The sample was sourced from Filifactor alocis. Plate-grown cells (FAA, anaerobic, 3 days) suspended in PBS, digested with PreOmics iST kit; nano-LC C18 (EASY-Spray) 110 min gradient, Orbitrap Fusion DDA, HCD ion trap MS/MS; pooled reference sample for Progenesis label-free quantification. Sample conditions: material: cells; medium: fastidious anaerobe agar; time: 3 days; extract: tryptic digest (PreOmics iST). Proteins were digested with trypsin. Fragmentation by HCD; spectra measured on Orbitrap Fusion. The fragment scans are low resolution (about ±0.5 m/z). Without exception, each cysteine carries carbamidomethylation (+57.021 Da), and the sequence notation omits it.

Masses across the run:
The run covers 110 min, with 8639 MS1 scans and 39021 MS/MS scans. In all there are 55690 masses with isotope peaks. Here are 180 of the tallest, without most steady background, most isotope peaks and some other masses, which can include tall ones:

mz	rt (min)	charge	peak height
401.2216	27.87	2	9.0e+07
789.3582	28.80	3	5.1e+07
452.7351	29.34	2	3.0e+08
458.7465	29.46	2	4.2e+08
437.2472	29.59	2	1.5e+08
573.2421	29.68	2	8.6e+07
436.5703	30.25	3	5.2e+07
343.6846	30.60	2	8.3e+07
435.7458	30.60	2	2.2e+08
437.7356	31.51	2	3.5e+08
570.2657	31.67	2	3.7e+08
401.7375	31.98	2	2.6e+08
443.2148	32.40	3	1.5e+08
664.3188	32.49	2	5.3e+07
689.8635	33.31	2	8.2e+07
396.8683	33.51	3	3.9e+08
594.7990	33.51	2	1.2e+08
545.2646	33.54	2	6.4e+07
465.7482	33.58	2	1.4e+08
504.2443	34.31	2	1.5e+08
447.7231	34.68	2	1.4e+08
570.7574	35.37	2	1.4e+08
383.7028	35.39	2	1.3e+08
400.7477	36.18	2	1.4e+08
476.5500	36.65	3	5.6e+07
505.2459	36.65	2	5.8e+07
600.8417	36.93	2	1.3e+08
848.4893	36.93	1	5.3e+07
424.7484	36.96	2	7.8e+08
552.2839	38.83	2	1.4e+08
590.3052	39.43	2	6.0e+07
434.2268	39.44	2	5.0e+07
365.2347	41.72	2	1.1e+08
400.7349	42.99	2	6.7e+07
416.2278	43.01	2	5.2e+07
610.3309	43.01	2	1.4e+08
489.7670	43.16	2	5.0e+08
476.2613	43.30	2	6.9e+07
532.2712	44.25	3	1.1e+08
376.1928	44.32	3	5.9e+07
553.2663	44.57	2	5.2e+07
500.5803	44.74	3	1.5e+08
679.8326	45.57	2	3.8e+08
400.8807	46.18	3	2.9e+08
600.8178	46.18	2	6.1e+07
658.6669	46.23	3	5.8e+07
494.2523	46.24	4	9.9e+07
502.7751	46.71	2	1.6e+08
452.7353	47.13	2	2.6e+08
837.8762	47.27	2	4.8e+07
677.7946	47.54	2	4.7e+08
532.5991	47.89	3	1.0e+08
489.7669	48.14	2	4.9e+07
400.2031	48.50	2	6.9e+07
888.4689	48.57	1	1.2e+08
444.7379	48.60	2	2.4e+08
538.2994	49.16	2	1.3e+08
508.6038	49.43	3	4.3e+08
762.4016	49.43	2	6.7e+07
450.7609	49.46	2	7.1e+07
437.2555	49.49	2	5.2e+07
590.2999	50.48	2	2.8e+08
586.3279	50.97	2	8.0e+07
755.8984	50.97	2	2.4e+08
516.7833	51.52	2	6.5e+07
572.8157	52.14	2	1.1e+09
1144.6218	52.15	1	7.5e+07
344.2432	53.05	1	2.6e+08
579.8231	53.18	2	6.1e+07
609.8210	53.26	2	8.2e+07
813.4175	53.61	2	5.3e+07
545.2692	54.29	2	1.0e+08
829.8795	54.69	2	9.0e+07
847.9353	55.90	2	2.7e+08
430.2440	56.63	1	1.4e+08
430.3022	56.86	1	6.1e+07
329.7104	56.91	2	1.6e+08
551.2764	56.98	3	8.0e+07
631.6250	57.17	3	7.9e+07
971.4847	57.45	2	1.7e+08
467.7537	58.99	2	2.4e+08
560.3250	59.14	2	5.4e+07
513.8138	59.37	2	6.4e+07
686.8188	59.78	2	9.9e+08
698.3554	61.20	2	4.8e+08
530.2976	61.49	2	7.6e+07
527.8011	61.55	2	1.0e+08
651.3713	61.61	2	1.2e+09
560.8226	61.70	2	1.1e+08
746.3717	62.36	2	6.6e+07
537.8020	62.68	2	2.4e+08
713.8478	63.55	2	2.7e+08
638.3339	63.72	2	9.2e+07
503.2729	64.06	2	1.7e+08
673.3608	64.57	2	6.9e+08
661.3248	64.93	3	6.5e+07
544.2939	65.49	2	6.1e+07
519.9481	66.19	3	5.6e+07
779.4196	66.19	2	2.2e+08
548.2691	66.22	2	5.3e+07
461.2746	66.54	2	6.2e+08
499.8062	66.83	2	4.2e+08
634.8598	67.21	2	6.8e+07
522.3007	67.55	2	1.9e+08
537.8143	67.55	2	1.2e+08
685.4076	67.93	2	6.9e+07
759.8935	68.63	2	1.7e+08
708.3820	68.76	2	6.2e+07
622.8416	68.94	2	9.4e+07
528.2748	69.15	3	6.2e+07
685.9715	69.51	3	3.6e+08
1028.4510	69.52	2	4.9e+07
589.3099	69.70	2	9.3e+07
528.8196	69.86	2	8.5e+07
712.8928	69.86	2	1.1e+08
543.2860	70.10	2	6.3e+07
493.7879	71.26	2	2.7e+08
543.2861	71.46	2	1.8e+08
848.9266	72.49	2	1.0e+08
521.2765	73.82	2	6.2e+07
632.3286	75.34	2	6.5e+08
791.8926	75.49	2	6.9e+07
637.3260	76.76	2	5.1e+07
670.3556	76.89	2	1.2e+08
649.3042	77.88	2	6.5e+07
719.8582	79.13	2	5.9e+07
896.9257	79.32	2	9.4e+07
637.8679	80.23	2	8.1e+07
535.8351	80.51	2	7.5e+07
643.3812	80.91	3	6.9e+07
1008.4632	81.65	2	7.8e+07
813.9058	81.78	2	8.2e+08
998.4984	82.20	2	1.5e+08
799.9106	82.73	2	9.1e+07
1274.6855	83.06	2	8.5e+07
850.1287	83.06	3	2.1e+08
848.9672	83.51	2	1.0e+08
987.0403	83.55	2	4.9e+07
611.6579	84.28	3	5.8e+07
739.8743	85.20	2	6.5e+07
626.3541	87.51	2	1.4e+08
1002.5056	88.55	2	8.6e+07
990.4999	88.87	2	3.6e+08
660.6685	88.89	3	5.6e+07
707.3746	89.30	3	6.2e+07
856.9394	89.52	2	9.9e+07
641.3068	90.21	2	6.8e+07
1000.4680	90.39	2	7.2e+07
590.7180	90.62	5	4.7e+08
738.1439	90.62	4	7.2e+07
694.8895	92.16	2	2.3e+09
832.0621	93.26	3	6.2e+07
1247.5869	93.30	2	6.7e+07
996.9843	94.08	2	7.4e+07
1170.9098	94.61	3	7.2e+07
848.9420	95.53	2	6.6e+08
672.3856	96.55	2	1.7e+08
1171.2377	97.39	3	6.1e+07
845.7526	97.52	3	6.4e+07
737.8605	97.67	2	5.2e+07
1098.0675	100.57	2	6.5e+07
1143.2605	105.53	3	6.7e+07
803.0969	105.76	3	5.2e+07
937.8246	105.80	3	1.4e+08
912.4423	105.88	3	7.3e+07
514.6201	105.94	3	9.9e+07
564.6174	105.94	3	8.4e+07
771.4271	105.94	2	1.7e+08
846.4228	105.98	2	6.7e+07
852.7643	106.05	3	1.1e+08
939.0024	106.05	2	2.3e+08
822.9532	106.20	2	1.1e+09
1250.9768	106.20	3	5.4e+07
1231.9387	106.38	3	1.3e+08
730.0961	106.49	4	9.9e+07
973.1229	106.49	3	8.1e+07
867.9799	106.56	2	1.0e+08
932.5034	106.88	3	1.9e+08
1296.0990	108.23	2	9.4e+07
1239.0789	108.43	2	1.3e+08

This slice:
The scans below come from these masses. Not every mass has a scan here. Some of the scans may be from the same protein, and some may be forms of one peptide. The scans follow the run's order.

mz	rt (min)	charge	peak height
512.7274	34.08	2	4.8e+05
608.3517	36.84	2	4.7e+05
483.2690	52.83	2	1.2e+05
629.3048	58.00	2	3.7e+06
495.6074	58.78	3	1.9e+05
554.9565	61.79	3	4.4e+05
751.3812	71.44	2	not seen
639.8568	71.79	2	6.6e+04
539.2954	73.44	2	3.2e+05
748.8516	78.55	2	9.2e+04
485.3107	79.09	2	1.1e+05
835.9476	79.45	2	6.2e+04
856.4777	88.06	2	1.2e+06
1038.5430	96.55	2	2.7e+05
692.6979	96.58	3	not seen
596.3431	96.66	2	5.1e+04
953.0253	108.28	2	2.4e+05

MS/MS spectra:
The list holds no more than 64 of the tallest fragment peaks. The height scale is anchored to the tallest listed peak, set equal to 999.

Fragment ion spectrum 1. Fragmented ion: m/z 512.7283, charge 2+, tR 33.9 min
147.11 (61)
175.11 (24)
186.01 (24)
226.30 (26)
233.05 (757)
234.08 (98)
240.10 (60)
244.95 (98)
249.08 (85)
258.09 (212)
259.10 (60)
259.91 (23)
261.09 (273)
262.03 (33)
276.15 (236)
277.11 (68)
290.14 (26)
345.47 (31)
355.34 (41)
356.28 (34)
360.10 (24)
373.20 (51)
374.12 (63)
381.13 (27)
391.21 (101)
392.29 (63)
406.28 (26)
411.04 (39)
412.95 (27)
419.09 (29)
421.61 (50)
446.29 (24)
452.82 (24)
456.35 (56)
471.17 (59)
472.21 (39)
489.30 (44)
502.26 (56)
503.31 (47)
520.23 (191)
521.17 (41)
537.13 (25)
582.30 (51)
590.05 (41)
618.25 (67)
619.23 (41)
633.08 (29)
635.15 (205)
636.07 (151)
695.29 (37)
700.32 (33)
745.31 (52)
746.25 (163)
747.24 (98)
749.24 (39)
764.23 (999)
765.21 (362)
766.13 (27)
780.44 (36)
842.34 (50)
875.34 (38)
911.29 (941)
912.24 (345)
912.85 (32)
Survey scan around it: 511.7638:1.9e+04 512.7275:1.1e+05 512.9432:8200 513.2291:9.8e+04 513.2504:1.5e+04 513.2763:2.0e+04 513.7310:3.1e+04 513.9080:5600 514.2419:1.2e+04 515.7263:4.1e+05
Candidate peptides:
#1 IFEDEDEK 99%
Source protein: D-aminoacyl-tRNA deacylase (dtd, D6GSB1)
Labelled peaks: 147.11 [y1] | 233.05 [a2] | 258.09 [y2-H2O] | 261.09 [b2] | 276.15 [y2] | 391.21 [y3] | 502.26 [y4-H2O] | 520.23 [y4] | 521.17 [y4 isotope] | 618.25 [y5-NH3] | 635.15 [y5] | 746.25 [y6-H2O] | 749.24 [b6] | 764.23 [y6] | 765.21 [y6 isotope] | 911.29 [y7] | 912.24 [y7 isotope]

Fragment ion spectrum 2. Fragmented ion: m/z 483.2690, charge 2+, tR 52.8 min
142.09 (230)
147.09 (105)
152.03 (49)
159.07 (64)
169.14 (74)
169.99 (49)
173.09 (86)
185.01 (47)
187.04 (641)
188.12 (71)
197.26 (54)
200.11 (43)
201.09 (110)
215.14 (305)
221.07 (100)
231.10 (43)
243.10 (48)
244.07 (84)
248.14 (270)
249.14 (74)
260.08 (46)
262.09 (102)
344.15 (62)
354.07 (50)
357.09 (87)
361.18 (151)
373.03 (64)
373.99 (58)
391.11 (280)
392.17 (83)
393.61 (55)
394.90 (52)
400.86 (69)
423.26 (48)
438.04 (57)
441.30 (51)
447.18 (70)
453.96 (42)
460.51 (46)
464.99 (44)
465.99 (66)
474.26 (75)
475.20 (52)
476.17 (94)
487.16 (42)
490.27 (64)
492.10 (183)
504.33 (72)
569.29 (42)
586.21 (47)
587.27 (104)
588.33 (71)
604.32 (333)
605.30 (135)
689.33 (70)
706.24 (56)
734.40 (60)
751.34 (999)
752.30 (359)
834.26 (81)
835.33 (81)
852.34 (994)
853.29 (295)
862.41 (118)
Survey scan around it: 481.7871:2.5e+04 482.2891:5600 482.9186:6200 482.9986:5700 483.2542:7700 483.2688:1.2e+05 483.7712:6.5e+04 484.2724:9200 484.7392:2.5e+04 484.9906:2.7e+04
Candidate peptides:
#1 ITFNEITK 99%
Source protein: DNA topoisomerase 1 (topA, D6GRC4)
Labelled peaks: 147.09 [y1] | 187.04 [a2] | 197.26 [b2-H2O] | 215.14 [b2] | 231.10 [y2-NH3] | 248.14 [y2] | 361.18 [y3] | 474.26 [precursor-H2O^2] | 476.17 [b4] | 490.27 [y4] | 586.21 [y5-H2O] | 587.27 [b5-H2O or y5-NH3] | 604.32 [y5] | 605.30 [b5] | 734.40 [y6-NH3] | 751.34 [y6] | 752.30 [y6 isotope] | 835.33 [y7-NH3] | 852.34 [y7] | 853.29 [y7 isotope]

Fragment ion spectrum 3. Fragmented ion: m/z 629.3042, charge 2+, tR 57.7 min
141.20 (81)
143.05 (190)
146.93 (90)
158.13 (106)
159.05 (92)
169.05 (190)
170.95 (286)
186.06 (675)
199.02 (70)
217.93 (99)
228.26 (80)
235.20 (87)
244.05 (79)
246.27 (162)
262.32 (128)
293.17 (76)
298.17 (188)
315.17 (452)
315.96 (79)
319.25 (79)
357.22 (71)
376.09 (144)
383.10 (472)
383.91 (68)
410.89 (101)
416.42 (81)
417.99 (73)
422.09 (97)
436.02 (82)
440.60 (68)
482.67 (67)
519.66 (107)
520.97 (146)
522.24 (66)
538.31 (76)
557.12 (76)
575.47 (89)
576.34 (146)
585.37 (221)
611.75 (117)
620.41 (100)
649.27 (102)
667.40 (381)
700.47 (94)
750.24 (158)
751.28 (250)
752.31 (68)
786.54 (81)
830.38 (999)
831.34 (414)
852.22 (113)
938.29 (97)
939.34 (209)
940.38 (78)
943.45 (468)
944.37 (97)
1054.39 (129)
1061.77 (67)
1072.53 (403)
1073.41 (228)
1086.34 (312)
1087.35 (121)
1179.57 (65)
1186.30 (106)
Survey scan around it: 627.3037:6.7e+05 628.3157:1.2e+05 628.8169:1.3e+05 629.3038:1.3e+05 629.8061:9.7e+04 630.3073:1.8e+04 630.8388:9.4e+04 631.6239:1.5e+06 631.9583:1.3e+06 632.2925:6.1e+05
Candidate peptides:
#1 ANELYEEYVK 99%
Source protein: D-aminoacyl-tRNA deacylase (dtd, D6GSB1)
Labelled peaks: 158.13 [a2] | 169.05 [b2-NH3] | 186.06 [b2] | 228.26 [y2-H2O] | 246.27 [y2] | 298.17 [b3-NH3] | 315.17 [b3] | 538.31 [y4] | 620.41 [precursor-H2O^2] | 667.40 [y5] | 830.38 [y6] | 831.34 [y6 isotope] | 943.45 [y7] | 944.37 [y7 isotope] | 1072.53 [y8] | 1073.41 [y8 isotope]

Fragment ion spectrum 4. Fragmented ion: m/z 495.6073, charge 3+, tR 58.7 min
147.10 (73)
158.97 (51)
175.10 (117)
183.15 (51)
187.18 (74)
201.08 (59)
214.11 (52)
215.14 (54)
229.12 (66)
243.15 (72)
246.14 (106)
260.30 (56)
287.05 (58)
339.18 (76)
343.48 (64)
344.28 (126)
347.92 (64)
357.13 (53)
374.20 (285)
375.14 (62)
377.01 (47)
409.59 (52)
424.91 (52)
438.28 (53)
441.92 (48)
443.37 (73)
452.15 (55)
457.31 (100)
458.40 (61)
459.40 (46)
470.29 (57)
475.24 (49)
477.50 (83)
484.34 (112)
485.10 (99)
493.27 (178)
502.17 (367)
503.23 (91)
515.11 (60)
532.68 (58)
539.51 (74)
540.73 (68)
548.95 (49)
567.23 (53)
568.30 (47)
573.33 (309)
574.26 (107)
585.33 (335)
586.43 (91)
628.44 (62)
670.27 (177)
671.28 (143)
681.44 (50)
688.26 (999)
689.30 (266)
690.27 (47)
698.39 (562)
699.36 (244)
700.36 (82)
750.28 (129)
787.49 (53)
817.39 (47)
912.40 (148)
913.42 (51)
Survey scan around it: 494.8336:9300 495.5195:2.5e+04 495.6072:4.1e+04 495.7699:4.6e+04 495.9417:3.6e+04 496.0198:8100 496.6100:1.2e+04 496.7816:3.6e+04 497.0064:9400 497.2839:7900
Candidate peptides:
#1 KIDLDLVDAQQAR 99%
Source protein: DNA topoisomerase 1 (topA, D6GRC4)
Labelled peaks: 175.10 [y1] | 214.11 [a2] | 229.12 [y2-NH3] | 246.14 [y2] | 339.18 [b3-H2O] | 374.20 [y3] | 375.14 [y3 isotope] | 470.29 [b4] | 502.17 [y4] | 503.23 [y4 isotope] | 573.33 [y5] | 574.26 [y5 isotope] | 585.33 [b5] | 586.43 [b5 isotope] | 688.26 [y6] | 689.30 [y6 isotope] | 698.39 [b6] | 699.36 [b6 isotope] | 787.49 [y7] | 912.40 [b8] | 913.42 [b8 isotope]

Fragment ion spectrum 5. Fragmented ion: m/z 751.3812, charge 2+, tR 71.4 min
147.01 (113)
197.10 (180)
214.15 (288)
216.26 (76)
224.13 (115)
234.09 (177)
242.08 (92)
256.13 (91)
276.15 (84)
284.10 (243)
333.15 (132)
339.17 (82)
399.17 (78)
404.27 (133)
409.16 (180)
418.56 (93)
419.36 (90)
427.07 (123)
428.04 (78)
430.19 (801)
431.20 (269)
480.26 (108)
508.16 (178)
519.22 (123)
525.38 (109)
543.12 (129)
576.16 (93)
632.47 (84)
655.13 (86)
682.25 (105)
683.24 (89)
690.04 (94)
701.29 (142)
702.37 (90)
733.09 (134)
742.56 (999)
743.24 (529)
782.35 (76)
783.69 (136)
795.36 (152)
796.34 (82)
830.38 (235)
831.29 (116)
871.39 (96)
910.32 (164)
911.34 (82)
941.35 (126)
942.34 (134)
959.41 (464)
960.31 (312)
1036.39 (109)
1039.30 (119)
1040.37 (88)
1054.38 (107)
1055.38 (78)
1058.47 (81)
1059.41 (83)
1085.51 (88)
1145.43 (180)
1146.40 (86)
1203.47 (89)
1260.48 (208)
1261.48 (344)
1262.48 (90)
Candidate peptides:
#1 QLDSVEEGTLPWK 99%
Source protein: DNA topoisomerase 1 (topA, D6GRC4)
Labelled peaks: 147.01 [y1] | 214.15 [a2] | 224.13 [b2-H2O] | 242.08 [b2] | 333.15 [y2] | 339.17 [b3-H2O] | 427.07 [b4-NH3] | 430.19 [y3] | 431.20 [y3 isotope] | 480.26 [y8^2] | 543.12 [b5 or y4] | 655.13 [b6-NH3] | 701.29 [y6] | 742.56 [precursor-H2O^2] | 743.24 [precursor-NH3^2] | 830.38 [y7] | 831.29 [y7 isotope] | 941.35 [b9-H2O or y8-H2O] | 942.34 [b9-NH3 or y8-NH3] | 959.41 [y8] | 960.31 [y8 isotope] | 1054.38 [b10-H2O] | 1058.47 [y9] | 1145.43 [y10] | 1146.40 [y10 isotope] | 1260.48 [y11]

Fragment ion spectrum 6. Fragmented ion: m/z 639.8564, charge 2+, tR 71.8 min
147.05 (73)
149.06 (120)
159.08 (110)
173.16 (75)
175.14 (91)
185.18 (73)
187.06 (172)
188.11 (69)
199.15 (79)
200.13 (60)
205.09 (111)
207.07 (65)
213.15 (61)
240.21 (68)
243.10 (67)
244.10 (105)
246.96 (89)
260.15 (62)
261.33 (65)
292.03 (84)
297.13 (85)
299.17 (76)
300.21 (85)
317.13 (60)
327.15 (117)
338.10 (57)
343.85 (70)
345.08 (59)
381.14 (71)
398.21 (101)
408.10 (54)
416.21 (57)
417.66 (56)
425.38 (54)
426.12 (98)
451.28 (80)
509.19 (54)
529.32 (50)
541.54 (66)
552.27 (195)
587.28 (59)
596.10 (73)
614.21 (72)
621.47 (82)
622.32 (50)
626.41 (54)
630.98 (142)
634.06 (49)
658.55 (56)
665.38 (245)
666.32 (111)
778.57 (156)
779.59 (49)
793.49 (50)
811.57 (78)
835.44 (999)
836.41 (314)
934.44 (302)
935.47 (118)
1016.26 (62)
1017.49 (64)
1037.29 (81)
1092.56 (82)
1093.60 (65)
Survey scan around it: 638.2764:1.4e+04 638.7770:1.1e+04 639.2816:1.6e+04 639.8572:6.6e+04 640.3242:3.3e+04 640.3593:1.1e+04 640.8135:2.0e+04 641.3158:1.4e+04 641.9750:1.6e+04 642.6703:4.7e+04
Candidate peptides:
#1 GEGTVGLITYIR 99%
Source protein: DNA topoisomerase 1 (topA, D6GRC4)
Labelled peaks: 159.08 [a2] | 175.14 [y1] | 187.06 [b2] | 244.10 [b3] | 317.13 [a4] | 327.15 [b4-H2O] | 345.08 [b4] | 416.21 [a5] | 426.12 [b5-H2O] | 451.28 [y3] | 552.27 [y4] | 614.21 [b7] | 630.98 [precursor-H2O^2] | 665.38 [y5] | 666.32 [y5 isotope] | 778.57 [y6] | 779.59 [y6 isotope] | 835.44 [y7] | 836.41 [y7 isotope] | 934.44 [y8] | 935.47 [y8 isotope] | 1017.49 [y9-H2O] | 1092.56 [y10] | 1093.60 [y10 isotope]

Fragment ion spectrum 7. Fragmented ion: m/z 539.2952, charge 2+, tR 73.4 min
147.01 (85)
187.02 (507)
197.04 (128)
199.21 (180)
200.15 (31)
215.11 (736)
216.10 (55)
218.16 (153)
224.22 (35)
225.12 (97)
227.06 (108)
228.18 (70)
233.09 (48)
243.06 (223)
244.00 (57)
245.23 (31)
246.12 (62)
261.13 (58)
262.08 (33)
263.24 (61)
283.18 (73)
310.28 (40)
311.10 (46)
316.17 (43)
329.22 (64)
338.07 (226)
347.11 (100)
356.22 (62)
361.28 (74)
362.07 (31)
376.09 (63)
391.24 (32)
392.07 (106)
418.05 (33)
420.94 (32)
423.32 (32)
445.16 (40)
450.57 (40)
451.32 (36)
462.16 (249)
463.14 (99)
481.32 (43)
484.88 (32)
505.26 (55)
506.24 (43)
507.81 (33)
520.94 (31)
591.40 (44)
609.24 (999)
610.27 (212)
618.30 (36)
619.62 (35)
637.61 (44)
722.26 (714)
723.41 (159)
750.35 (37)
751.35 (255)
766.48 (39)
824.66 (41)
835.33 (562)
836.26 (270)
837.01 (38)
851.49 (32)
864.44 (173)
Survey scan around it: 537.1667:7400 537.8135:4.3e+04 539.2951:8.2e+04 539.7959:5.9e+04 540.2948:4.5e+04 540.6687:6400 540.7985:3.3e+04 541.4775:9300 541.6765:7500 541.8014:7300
Candidate peptides:
#1 EILLFDEAK 99%
Source protein: Uncharacterized protein (HMPREF0389_01426, D6GTI8)
Labelled peaks: 147.01 [y1] | 215.11 [a2] | 218.16 [y2] | 225.12 [b2-H2O] | 243.06 [b2] | 338.07 [b3-H2O] | 347.11 [y3] | 356.22 [b3] | 445.16 [y4-NH3] | 462.16 [y4] | 463.14 [y4 isotope] | 609.24 [y5] | 610.27 [y5 isotope] | 722.26 [y6] | 723.41 [y6 isotope] | 835.33 [y7] | 836.26 [y7 isotope]

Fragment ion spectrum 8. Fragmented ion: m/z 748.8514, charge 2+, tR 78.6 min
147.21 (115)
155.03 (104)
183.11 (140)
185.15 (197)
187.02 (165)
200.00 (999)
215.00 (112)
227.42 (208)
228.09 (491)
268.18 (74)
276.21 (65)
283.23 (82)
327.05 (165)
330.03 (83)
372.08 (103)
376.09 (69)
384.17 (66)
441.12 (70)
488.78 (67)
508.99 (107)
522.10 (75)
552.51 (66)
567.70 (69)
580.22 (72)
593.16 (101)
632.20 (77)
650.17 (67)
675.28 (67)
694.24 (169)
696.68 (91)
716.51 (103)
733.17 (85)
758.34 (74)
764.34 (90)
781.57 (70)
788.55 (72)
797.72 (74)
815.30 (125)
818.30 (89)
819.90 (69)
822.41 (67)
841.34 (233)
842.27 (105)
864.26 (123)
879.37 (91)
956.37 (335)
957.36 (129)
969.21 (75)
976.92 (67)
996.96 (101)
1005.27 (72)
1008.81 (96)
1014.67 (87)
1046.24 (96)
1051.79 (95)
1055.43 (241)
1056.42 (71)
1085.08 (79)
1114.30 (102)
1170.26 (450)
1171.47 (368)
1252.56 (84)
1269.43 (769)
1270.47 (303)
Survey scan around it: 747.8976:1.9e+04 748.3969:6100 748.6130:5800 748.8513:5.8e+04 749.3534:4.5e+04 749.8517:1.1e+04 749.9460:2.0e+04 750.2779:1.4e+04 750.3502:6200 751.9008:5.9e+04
Candidate peptides:
#1 NIVDVDFTADMEK 99%
Source protein: DNA topoisomerase 1 (topA, D6GRC4)
Labelled peaks: 147.21 [y1] | 200.00 [a2] | 228.09 [b2] | 276.21 [y2] | 327.05 [b3] | 522.10 [y4] | 593.16 [y5] | 694.24 [y6] | 841.34 [y7] | 842.27 [y7 isotope] | 956.37 [y8] | 957.36 [y8 isotope] | 1055.43 [y9] | 1056.42 [y9 isotope] | 1170.26 [y10] | 1252.56 [y11-NH3] | 1269.43 [y11] | 1270.47 [y11 isotope]

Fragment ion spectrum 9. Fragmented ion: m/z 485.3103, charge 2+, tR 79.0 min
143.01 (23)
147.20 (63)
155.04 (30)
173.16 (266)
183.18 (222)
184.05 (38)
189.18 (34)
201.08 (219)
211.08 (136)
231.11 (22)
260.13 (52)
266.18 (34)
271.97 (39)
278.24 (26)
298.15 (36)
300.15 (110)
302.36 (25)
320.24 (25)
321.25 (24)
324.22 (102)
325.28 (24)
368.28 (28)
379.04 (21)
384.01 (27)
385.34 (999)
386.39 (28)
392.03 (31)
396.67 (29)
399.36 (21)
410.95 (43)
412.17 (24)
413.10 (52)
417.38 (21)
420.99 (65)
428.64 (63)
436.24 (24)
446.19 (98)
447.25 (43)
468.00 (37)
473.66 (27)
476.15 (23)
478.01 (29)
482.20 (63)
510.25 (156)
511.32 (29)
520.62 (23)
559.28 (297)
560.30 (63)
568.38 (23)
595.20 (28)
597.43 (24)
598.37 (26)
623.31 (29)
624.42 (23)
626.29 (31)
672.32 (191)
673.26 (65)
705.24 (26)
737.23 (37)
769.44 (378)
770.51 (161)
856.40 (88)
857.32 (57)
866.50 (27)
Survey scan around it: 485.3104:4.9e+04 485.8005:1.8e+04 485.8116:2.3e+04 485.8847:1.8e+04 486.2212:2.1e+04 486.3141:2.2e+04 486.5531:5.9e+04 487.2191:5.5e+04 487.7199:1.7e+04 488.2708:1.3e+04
Candidate peptides:
#1 ISPILWIK 99%
Source protein: DNA topoisomerase 1 (topA, D6GRC4)
Labelled peaks: 173.16 [a2] | 183.18 [b2-H2O] | 201.08 [b2] | 260.13 [y2] | 298.15 [b3] | 385.34 [y6^2] | 446.19 [y3] | 559.28 [y4] | 560.30 [y4 isotope] | 672.32 [y5] | 673.26 [y5 isotope] | 769.44 [y6] | 770.51 [y6 isotope] | 856.40 [y7] | 857.32 [y7 isotope]

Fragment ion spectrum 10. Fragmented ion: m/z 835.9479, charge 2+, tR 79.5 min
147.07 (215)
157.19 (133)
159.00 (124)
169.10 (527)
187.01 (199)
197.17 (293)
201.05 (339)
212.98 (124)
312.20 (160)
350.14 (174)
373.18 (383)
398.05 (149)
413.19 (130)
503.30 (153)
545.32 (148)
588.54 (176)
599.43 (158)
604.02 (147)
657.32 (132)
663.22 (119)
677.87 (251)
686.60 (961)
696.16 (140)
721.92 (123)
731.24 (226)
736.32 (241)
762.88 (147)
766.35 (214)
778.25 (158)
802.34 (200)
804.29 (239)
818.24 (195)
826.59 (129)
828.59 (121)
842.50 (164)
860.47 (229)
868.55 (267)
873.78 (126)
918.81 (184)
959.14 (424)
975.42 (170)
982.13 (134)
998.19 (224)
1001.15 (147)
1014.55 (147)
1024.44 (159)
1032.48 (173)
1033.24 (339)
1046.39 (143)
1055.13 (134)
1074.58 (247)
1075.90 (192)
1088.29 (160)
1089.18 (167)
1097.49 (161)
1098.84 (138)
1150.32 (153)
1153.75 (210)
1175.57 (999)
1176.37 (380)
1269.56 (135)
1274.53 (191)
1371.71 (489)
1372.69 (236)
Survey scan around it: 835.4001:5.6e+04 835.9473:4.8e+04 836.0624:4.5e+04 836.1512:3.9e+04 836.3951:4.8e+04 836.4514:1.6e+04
Candidate peptides:
#1 GELPVTDVETEIQLK 95%
Source protein: Transcription-repair-coupling factor (mfd, D6GRR8)
Labelled peaks: 147.07 [y1] | 159.00 [a2] | 169.10 [b2-H2O] | 187.01 [b2] | 588.54 [y10^2] | 686.60 [y12^2] | 860.47 [y7] | 1074.58 [y9] | 1175.57 [y10] | 1274.53 [y11] | 1371.71 [y12] | 1372.69 [y12 isotope]

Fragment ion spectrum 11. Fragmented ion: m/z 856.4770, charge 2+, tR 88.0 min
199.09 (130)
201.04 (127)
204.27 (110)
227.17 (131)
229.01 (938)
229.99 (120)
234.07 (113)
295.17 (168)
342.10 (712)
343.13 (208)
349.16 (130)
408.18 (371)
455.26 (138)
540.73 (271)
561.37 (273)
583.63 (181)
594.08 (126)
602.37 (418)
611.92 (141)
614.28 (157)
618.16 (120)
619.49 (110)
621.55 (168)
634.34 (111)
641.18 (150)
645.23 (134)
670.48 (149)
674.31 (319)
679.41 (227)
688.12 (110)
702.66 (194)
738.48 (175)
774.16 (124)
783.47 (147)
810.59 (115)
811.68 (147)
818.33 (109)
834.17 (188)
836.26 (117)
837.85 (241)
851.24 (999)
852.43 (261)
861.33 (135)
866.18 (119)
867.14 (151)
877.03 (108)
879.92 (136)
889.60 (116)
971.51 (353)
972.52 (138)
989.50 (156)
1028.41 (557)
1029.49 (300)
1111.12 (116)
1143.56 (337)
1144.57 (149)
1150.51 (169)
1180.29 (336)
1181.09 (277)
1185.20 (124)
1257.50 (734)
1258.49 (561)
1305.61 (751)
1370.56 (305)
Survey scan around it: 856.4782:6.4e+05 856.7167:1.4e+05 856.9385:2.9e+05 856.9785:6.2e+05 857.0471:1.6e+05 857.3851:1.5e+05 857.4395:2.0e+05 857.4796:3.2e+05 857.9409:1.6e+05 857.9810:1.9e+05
Candidate peptides:
#1 VELINDGPVTILVDSK 99%
Source protein: D-aminoacyl-tRNA deacylase (dtd, D6GSB1)
Labelled peaks: 201.04 [a2] | 229.01 [b2] | 234.07 [y2] | 342.10 [b3] | 349.16 [y3] | 455.26 [b4] | 561.37 [y5] | 674.31 [y6] | 971.51 [y9] | 972.52 [y9 isotope] | 1028.41 [y10] | 1029.49 [y10 isotope] | 1143.56 [y11] | 1144.57 [y11 isotope] | 1257.50 [y12] | 1258.49 [y12 isotope] | 1370.56 [y13]

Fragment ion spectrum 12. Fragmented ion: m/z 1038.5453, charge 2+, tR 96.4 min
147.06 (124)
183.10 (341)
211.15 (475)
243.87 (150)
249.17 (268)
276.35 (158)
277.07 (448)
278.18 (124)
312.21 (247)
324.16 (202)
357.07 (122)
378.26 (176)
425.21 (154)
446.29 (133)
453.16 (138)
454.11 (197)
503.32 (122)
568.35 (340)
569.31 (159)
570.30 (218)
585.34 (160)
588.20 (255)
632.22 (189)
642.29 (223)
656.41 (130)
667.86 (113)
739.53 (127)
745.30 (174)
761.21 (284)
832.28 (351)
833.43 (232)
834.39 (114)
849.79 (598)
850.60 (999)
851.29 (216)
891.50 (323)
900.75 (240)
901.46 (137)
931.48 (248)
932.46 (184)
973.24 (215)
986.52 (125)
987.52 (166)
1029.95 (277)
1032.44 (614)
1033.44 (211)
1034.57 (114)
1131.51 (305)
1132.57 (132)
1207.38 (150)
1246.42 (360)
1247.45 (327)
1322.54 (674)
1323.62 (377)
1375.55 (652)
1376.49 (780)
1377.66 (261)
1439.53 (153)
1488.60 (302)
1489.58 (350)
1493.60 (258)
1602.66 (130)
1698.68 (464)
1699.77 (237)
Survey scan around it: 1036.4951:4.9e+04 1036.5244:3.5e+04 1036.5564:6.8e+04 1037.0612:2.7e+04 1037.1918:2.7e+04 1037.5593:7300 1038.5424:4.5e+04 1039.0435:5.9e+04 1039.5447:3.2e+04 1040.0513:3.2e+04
Candidate peptides:
#1 IYTPLIEDVTVAEENLEK 99%
Source protein: DNA topoisomerase 1 (topA, D6GRC4)
Labelled peaks: 147.06 [y1] | 249.17 [a2] | 277.07 [b2] | 378.26 [b3] | 503.32 [y4] | 570.30 [b5-H2O] | 588.20 [b5] | 632.22 [y5] | 745.30 [y13^2] | 761.21 [y6] | 832.28 [y7] | 833.43 [y7 isotope] | 849.79 [y15^2] | 891.50 [y16-H2O^2] | 931.48 [y8] | 932.46 [y8 isotope] | 1032.44 [y9] | 1033.44 [y9 isotope] | 1131.51 [y10] | 1132.57 [y10 isotope] | 1246.42 [y11] | 1247.45 [y11 isotope] | 1375.55 [y12] | 1488.60 [y13] | 1489.58 [y13 isotope] | 1698.68 [y15] | 1699.77 [y15 isotope]

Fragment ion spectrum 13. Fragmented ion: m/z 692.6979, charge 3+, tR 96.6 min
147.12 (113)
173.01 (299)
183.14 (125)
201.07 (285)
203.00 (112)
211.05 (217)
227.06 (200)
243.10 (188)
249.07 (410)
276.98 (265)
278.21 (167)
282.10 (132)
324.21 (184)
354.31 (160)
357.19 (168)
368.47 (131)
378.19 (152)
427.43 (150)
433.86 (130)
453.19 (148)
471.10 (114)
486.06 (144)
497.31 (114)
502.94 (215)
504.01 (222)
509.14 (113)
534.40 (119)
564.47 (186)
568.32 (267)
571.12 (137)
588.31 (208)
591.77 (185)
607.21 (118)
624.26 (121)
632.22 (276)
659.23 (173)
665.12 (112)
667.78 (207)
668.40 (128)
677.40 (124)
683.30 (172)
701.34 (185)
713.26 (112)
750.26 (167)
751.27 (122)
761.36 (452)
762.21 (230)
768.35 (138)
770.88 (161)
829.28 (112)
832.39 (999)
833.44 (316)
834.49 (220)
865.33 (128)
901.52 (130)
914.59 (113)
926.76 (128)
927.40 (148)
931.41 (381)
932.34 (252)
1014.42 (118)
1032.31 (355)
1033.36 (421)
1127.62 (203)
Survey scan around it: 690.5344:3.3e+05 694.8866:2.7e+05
The same neutral mass as scan 12, in a different charge state and at about the same time. The peaks in common include that scan's b3, b5, y1, y5, y6, y7, y8 and y9.
Candidate peptides:
#1 IYTPLIEDVTVAEENLEK 99%
Source protein: DNA topoisomerase 1 (topA, D6GRC4)
Labelled peaks: 147.12 [y1] | 249.07 [a2] | 276.98 [b2] | 378.19 [b3] | 564.47 [b10-H2O^2] | 588.31 [b5] | 624.26 [y11^2] | 632.22 [y5] | 683.30 [b6-H2O] | 701.34 [b6] | 761.36 [y6] | 762.21 [y6 isotope] | 832.39 [y7] | 833.44 [y7 isotope] | 927.40 [b8-H2O] | 931.41 [y8] | 932.34 [y8 isotope] | 1032.31 [y9]

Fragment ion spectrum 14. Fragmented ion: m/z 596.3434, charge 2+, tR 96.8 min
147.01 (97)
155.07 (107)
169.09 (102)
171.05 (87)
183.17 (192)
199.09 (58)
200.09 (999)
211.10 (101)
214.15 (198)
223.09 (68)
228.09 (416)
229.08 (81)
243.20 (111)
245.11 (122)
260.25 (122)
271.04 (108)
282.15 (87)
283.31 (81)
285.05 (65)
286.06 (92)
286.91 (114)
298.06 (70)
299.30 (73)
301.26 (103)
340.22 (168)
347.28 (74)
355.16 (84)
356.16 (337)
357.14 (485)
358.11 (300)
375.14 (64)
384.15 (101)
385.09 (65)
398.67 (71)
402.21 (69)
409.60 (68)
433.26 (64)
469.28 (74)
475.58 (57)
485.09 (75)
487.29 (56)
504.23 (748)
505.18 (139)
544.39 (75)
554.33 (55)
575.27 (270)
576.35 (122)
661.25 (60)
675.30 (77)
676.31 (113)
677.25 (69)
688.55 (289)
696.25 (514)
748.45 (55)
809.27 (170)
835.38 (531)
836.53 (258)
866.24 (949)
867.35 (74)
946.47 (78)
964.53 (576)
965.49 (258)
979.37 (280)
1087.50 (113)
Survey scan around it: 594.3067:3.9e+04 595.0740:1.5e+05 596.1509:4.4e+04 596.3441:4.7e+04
Candidate peptides:
#1 NLEFLAPFLK 99%
Source protein: Transcription-repair-coupling factor (mfd, D6GRR8)
Labelled peaks: 147.01 [y1] | 200.09 [a2] | 211.10 [b2-NH3] | 228.09 [b2] | 243.20 [y2-NH3] | 260.25 [y2] | 340.22 [b3-NH3] | 357.14 [b3] | 504.23 [b4 or y4] | 575.27 [y5] | 576.35 [y5 isotope] | 688.55 [y6] | 835.38 [y7] | 836.53 [y7 isotope] | 946.47 [y8-H2O] | 964.53 [y8] | 965.49 [y8 isotope]

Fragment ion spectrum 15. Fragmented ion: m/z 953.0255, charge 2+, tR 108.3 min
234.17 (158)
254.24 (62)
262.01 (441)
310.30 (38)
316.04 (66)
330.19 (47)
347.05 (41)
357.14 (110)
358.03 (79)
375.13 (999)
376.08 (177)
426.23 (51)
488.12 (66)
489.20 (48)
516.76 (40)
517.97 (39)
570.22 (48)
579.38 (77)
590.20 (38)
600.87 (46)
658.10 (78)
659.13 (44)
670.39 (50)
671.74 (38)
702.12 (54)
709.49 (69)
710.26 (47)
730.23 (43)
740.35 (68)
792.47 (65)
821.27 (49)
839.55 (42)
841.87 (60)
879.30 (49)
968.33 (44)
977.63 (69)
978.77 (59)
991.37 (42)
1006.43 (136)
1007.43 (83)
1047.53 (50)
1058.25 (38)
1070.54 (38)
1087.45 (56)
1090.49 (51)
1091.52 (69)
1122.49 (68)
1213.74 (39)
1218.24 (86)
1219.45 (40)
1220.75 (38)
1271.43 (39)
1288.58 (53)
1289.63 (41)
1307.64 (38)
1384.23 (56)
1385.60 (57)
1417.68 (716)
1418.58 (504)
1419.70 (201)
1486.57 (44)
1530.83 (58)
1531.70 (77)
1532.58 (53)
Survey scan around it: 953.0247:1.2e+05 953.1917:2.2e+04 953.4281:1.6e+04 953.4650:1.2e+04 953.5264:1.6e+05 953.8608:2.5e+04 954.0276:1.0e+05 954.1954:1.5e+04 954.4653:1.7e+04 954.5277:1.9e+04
Candidate peptides:
#1 NFLIPTELGEIVTSIMK 90%
Source protein: DNA topoisomerase 1 (topA, D6GRC4)
Labelled peaks: 234.17 [a2] | 262.01 [b2] | 347.05 [a3] | 357.14 [b3-H2O] | 375.13 [b3] | 376.08 [b3 isotope] | 488.12 [b4] | 579.38 [y5] | 709.49 [y13^2] | 968.33 [b9-NH3] | 977.63 [y9] | 1090.49 [y10] | 1417.68 [y13] | 1418.58 [y13 isotope] | 1530.83 [y14]

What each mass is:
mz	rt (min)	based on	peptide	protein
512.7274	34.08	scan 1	IFEDEDEK	dtd
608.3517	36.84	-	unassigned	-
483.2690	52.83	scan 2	ITFNEITK	topA
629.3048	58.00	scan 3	ANELYEEYVK	dtd
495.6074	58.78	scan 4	KIDLDLVDAQQAR	topA
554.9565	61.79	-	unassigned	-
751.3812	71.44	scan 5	QLDSVEEGTLPWK	topA
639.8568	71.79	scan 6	GEGTVGLITYIR	topA
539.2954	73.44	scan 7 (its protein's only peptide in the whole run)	EILLFDEAK	Uncharacterized protein (D6GTI8) (rests on one peptide)
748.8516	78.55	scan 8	NIVDVDFTADMEK	topA
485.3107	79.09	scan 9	ISPILWIK	topA
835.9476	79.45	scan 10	GELPVTDVETEIQLK	mfd
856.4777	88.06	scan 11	VELINDGPVTILVDSK	dtd
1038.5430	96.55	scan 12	IYTPLIEDVTVAEENLEK	topA
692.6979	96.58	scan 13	IYTPLIEDVTVAEENLEK	topA
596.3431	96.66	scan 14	NLEFLAPFLK	mfd
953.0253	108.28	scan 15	NFLIPTELGEIVTSIMK	topA

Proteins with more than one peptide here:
- Scans 1, 3 and 11: 3 peptides of D-aminoacyl-tRNA deacylase (dtd, D6GSB1). These scans cover residues 54-61, 102-111 and 131-146 of its 149 residues.
- Scans 2, 4, 5, 6, 8, 9, 12, 13 and 15: 8 peptides of DNA topoisomerase 1 (topA, D6GRC4). These scans cover residues 109-116, 128-140, 151-158, 291-302, 495-511, 516-541 and 547-564 of its 689 residues.
- Scans 10 and 14: 2 peptides of Transcription-repair-coupling factor (mfd, D6GRR8). These scans cover residues 7-16 and 997-1011 of its 1124 residues.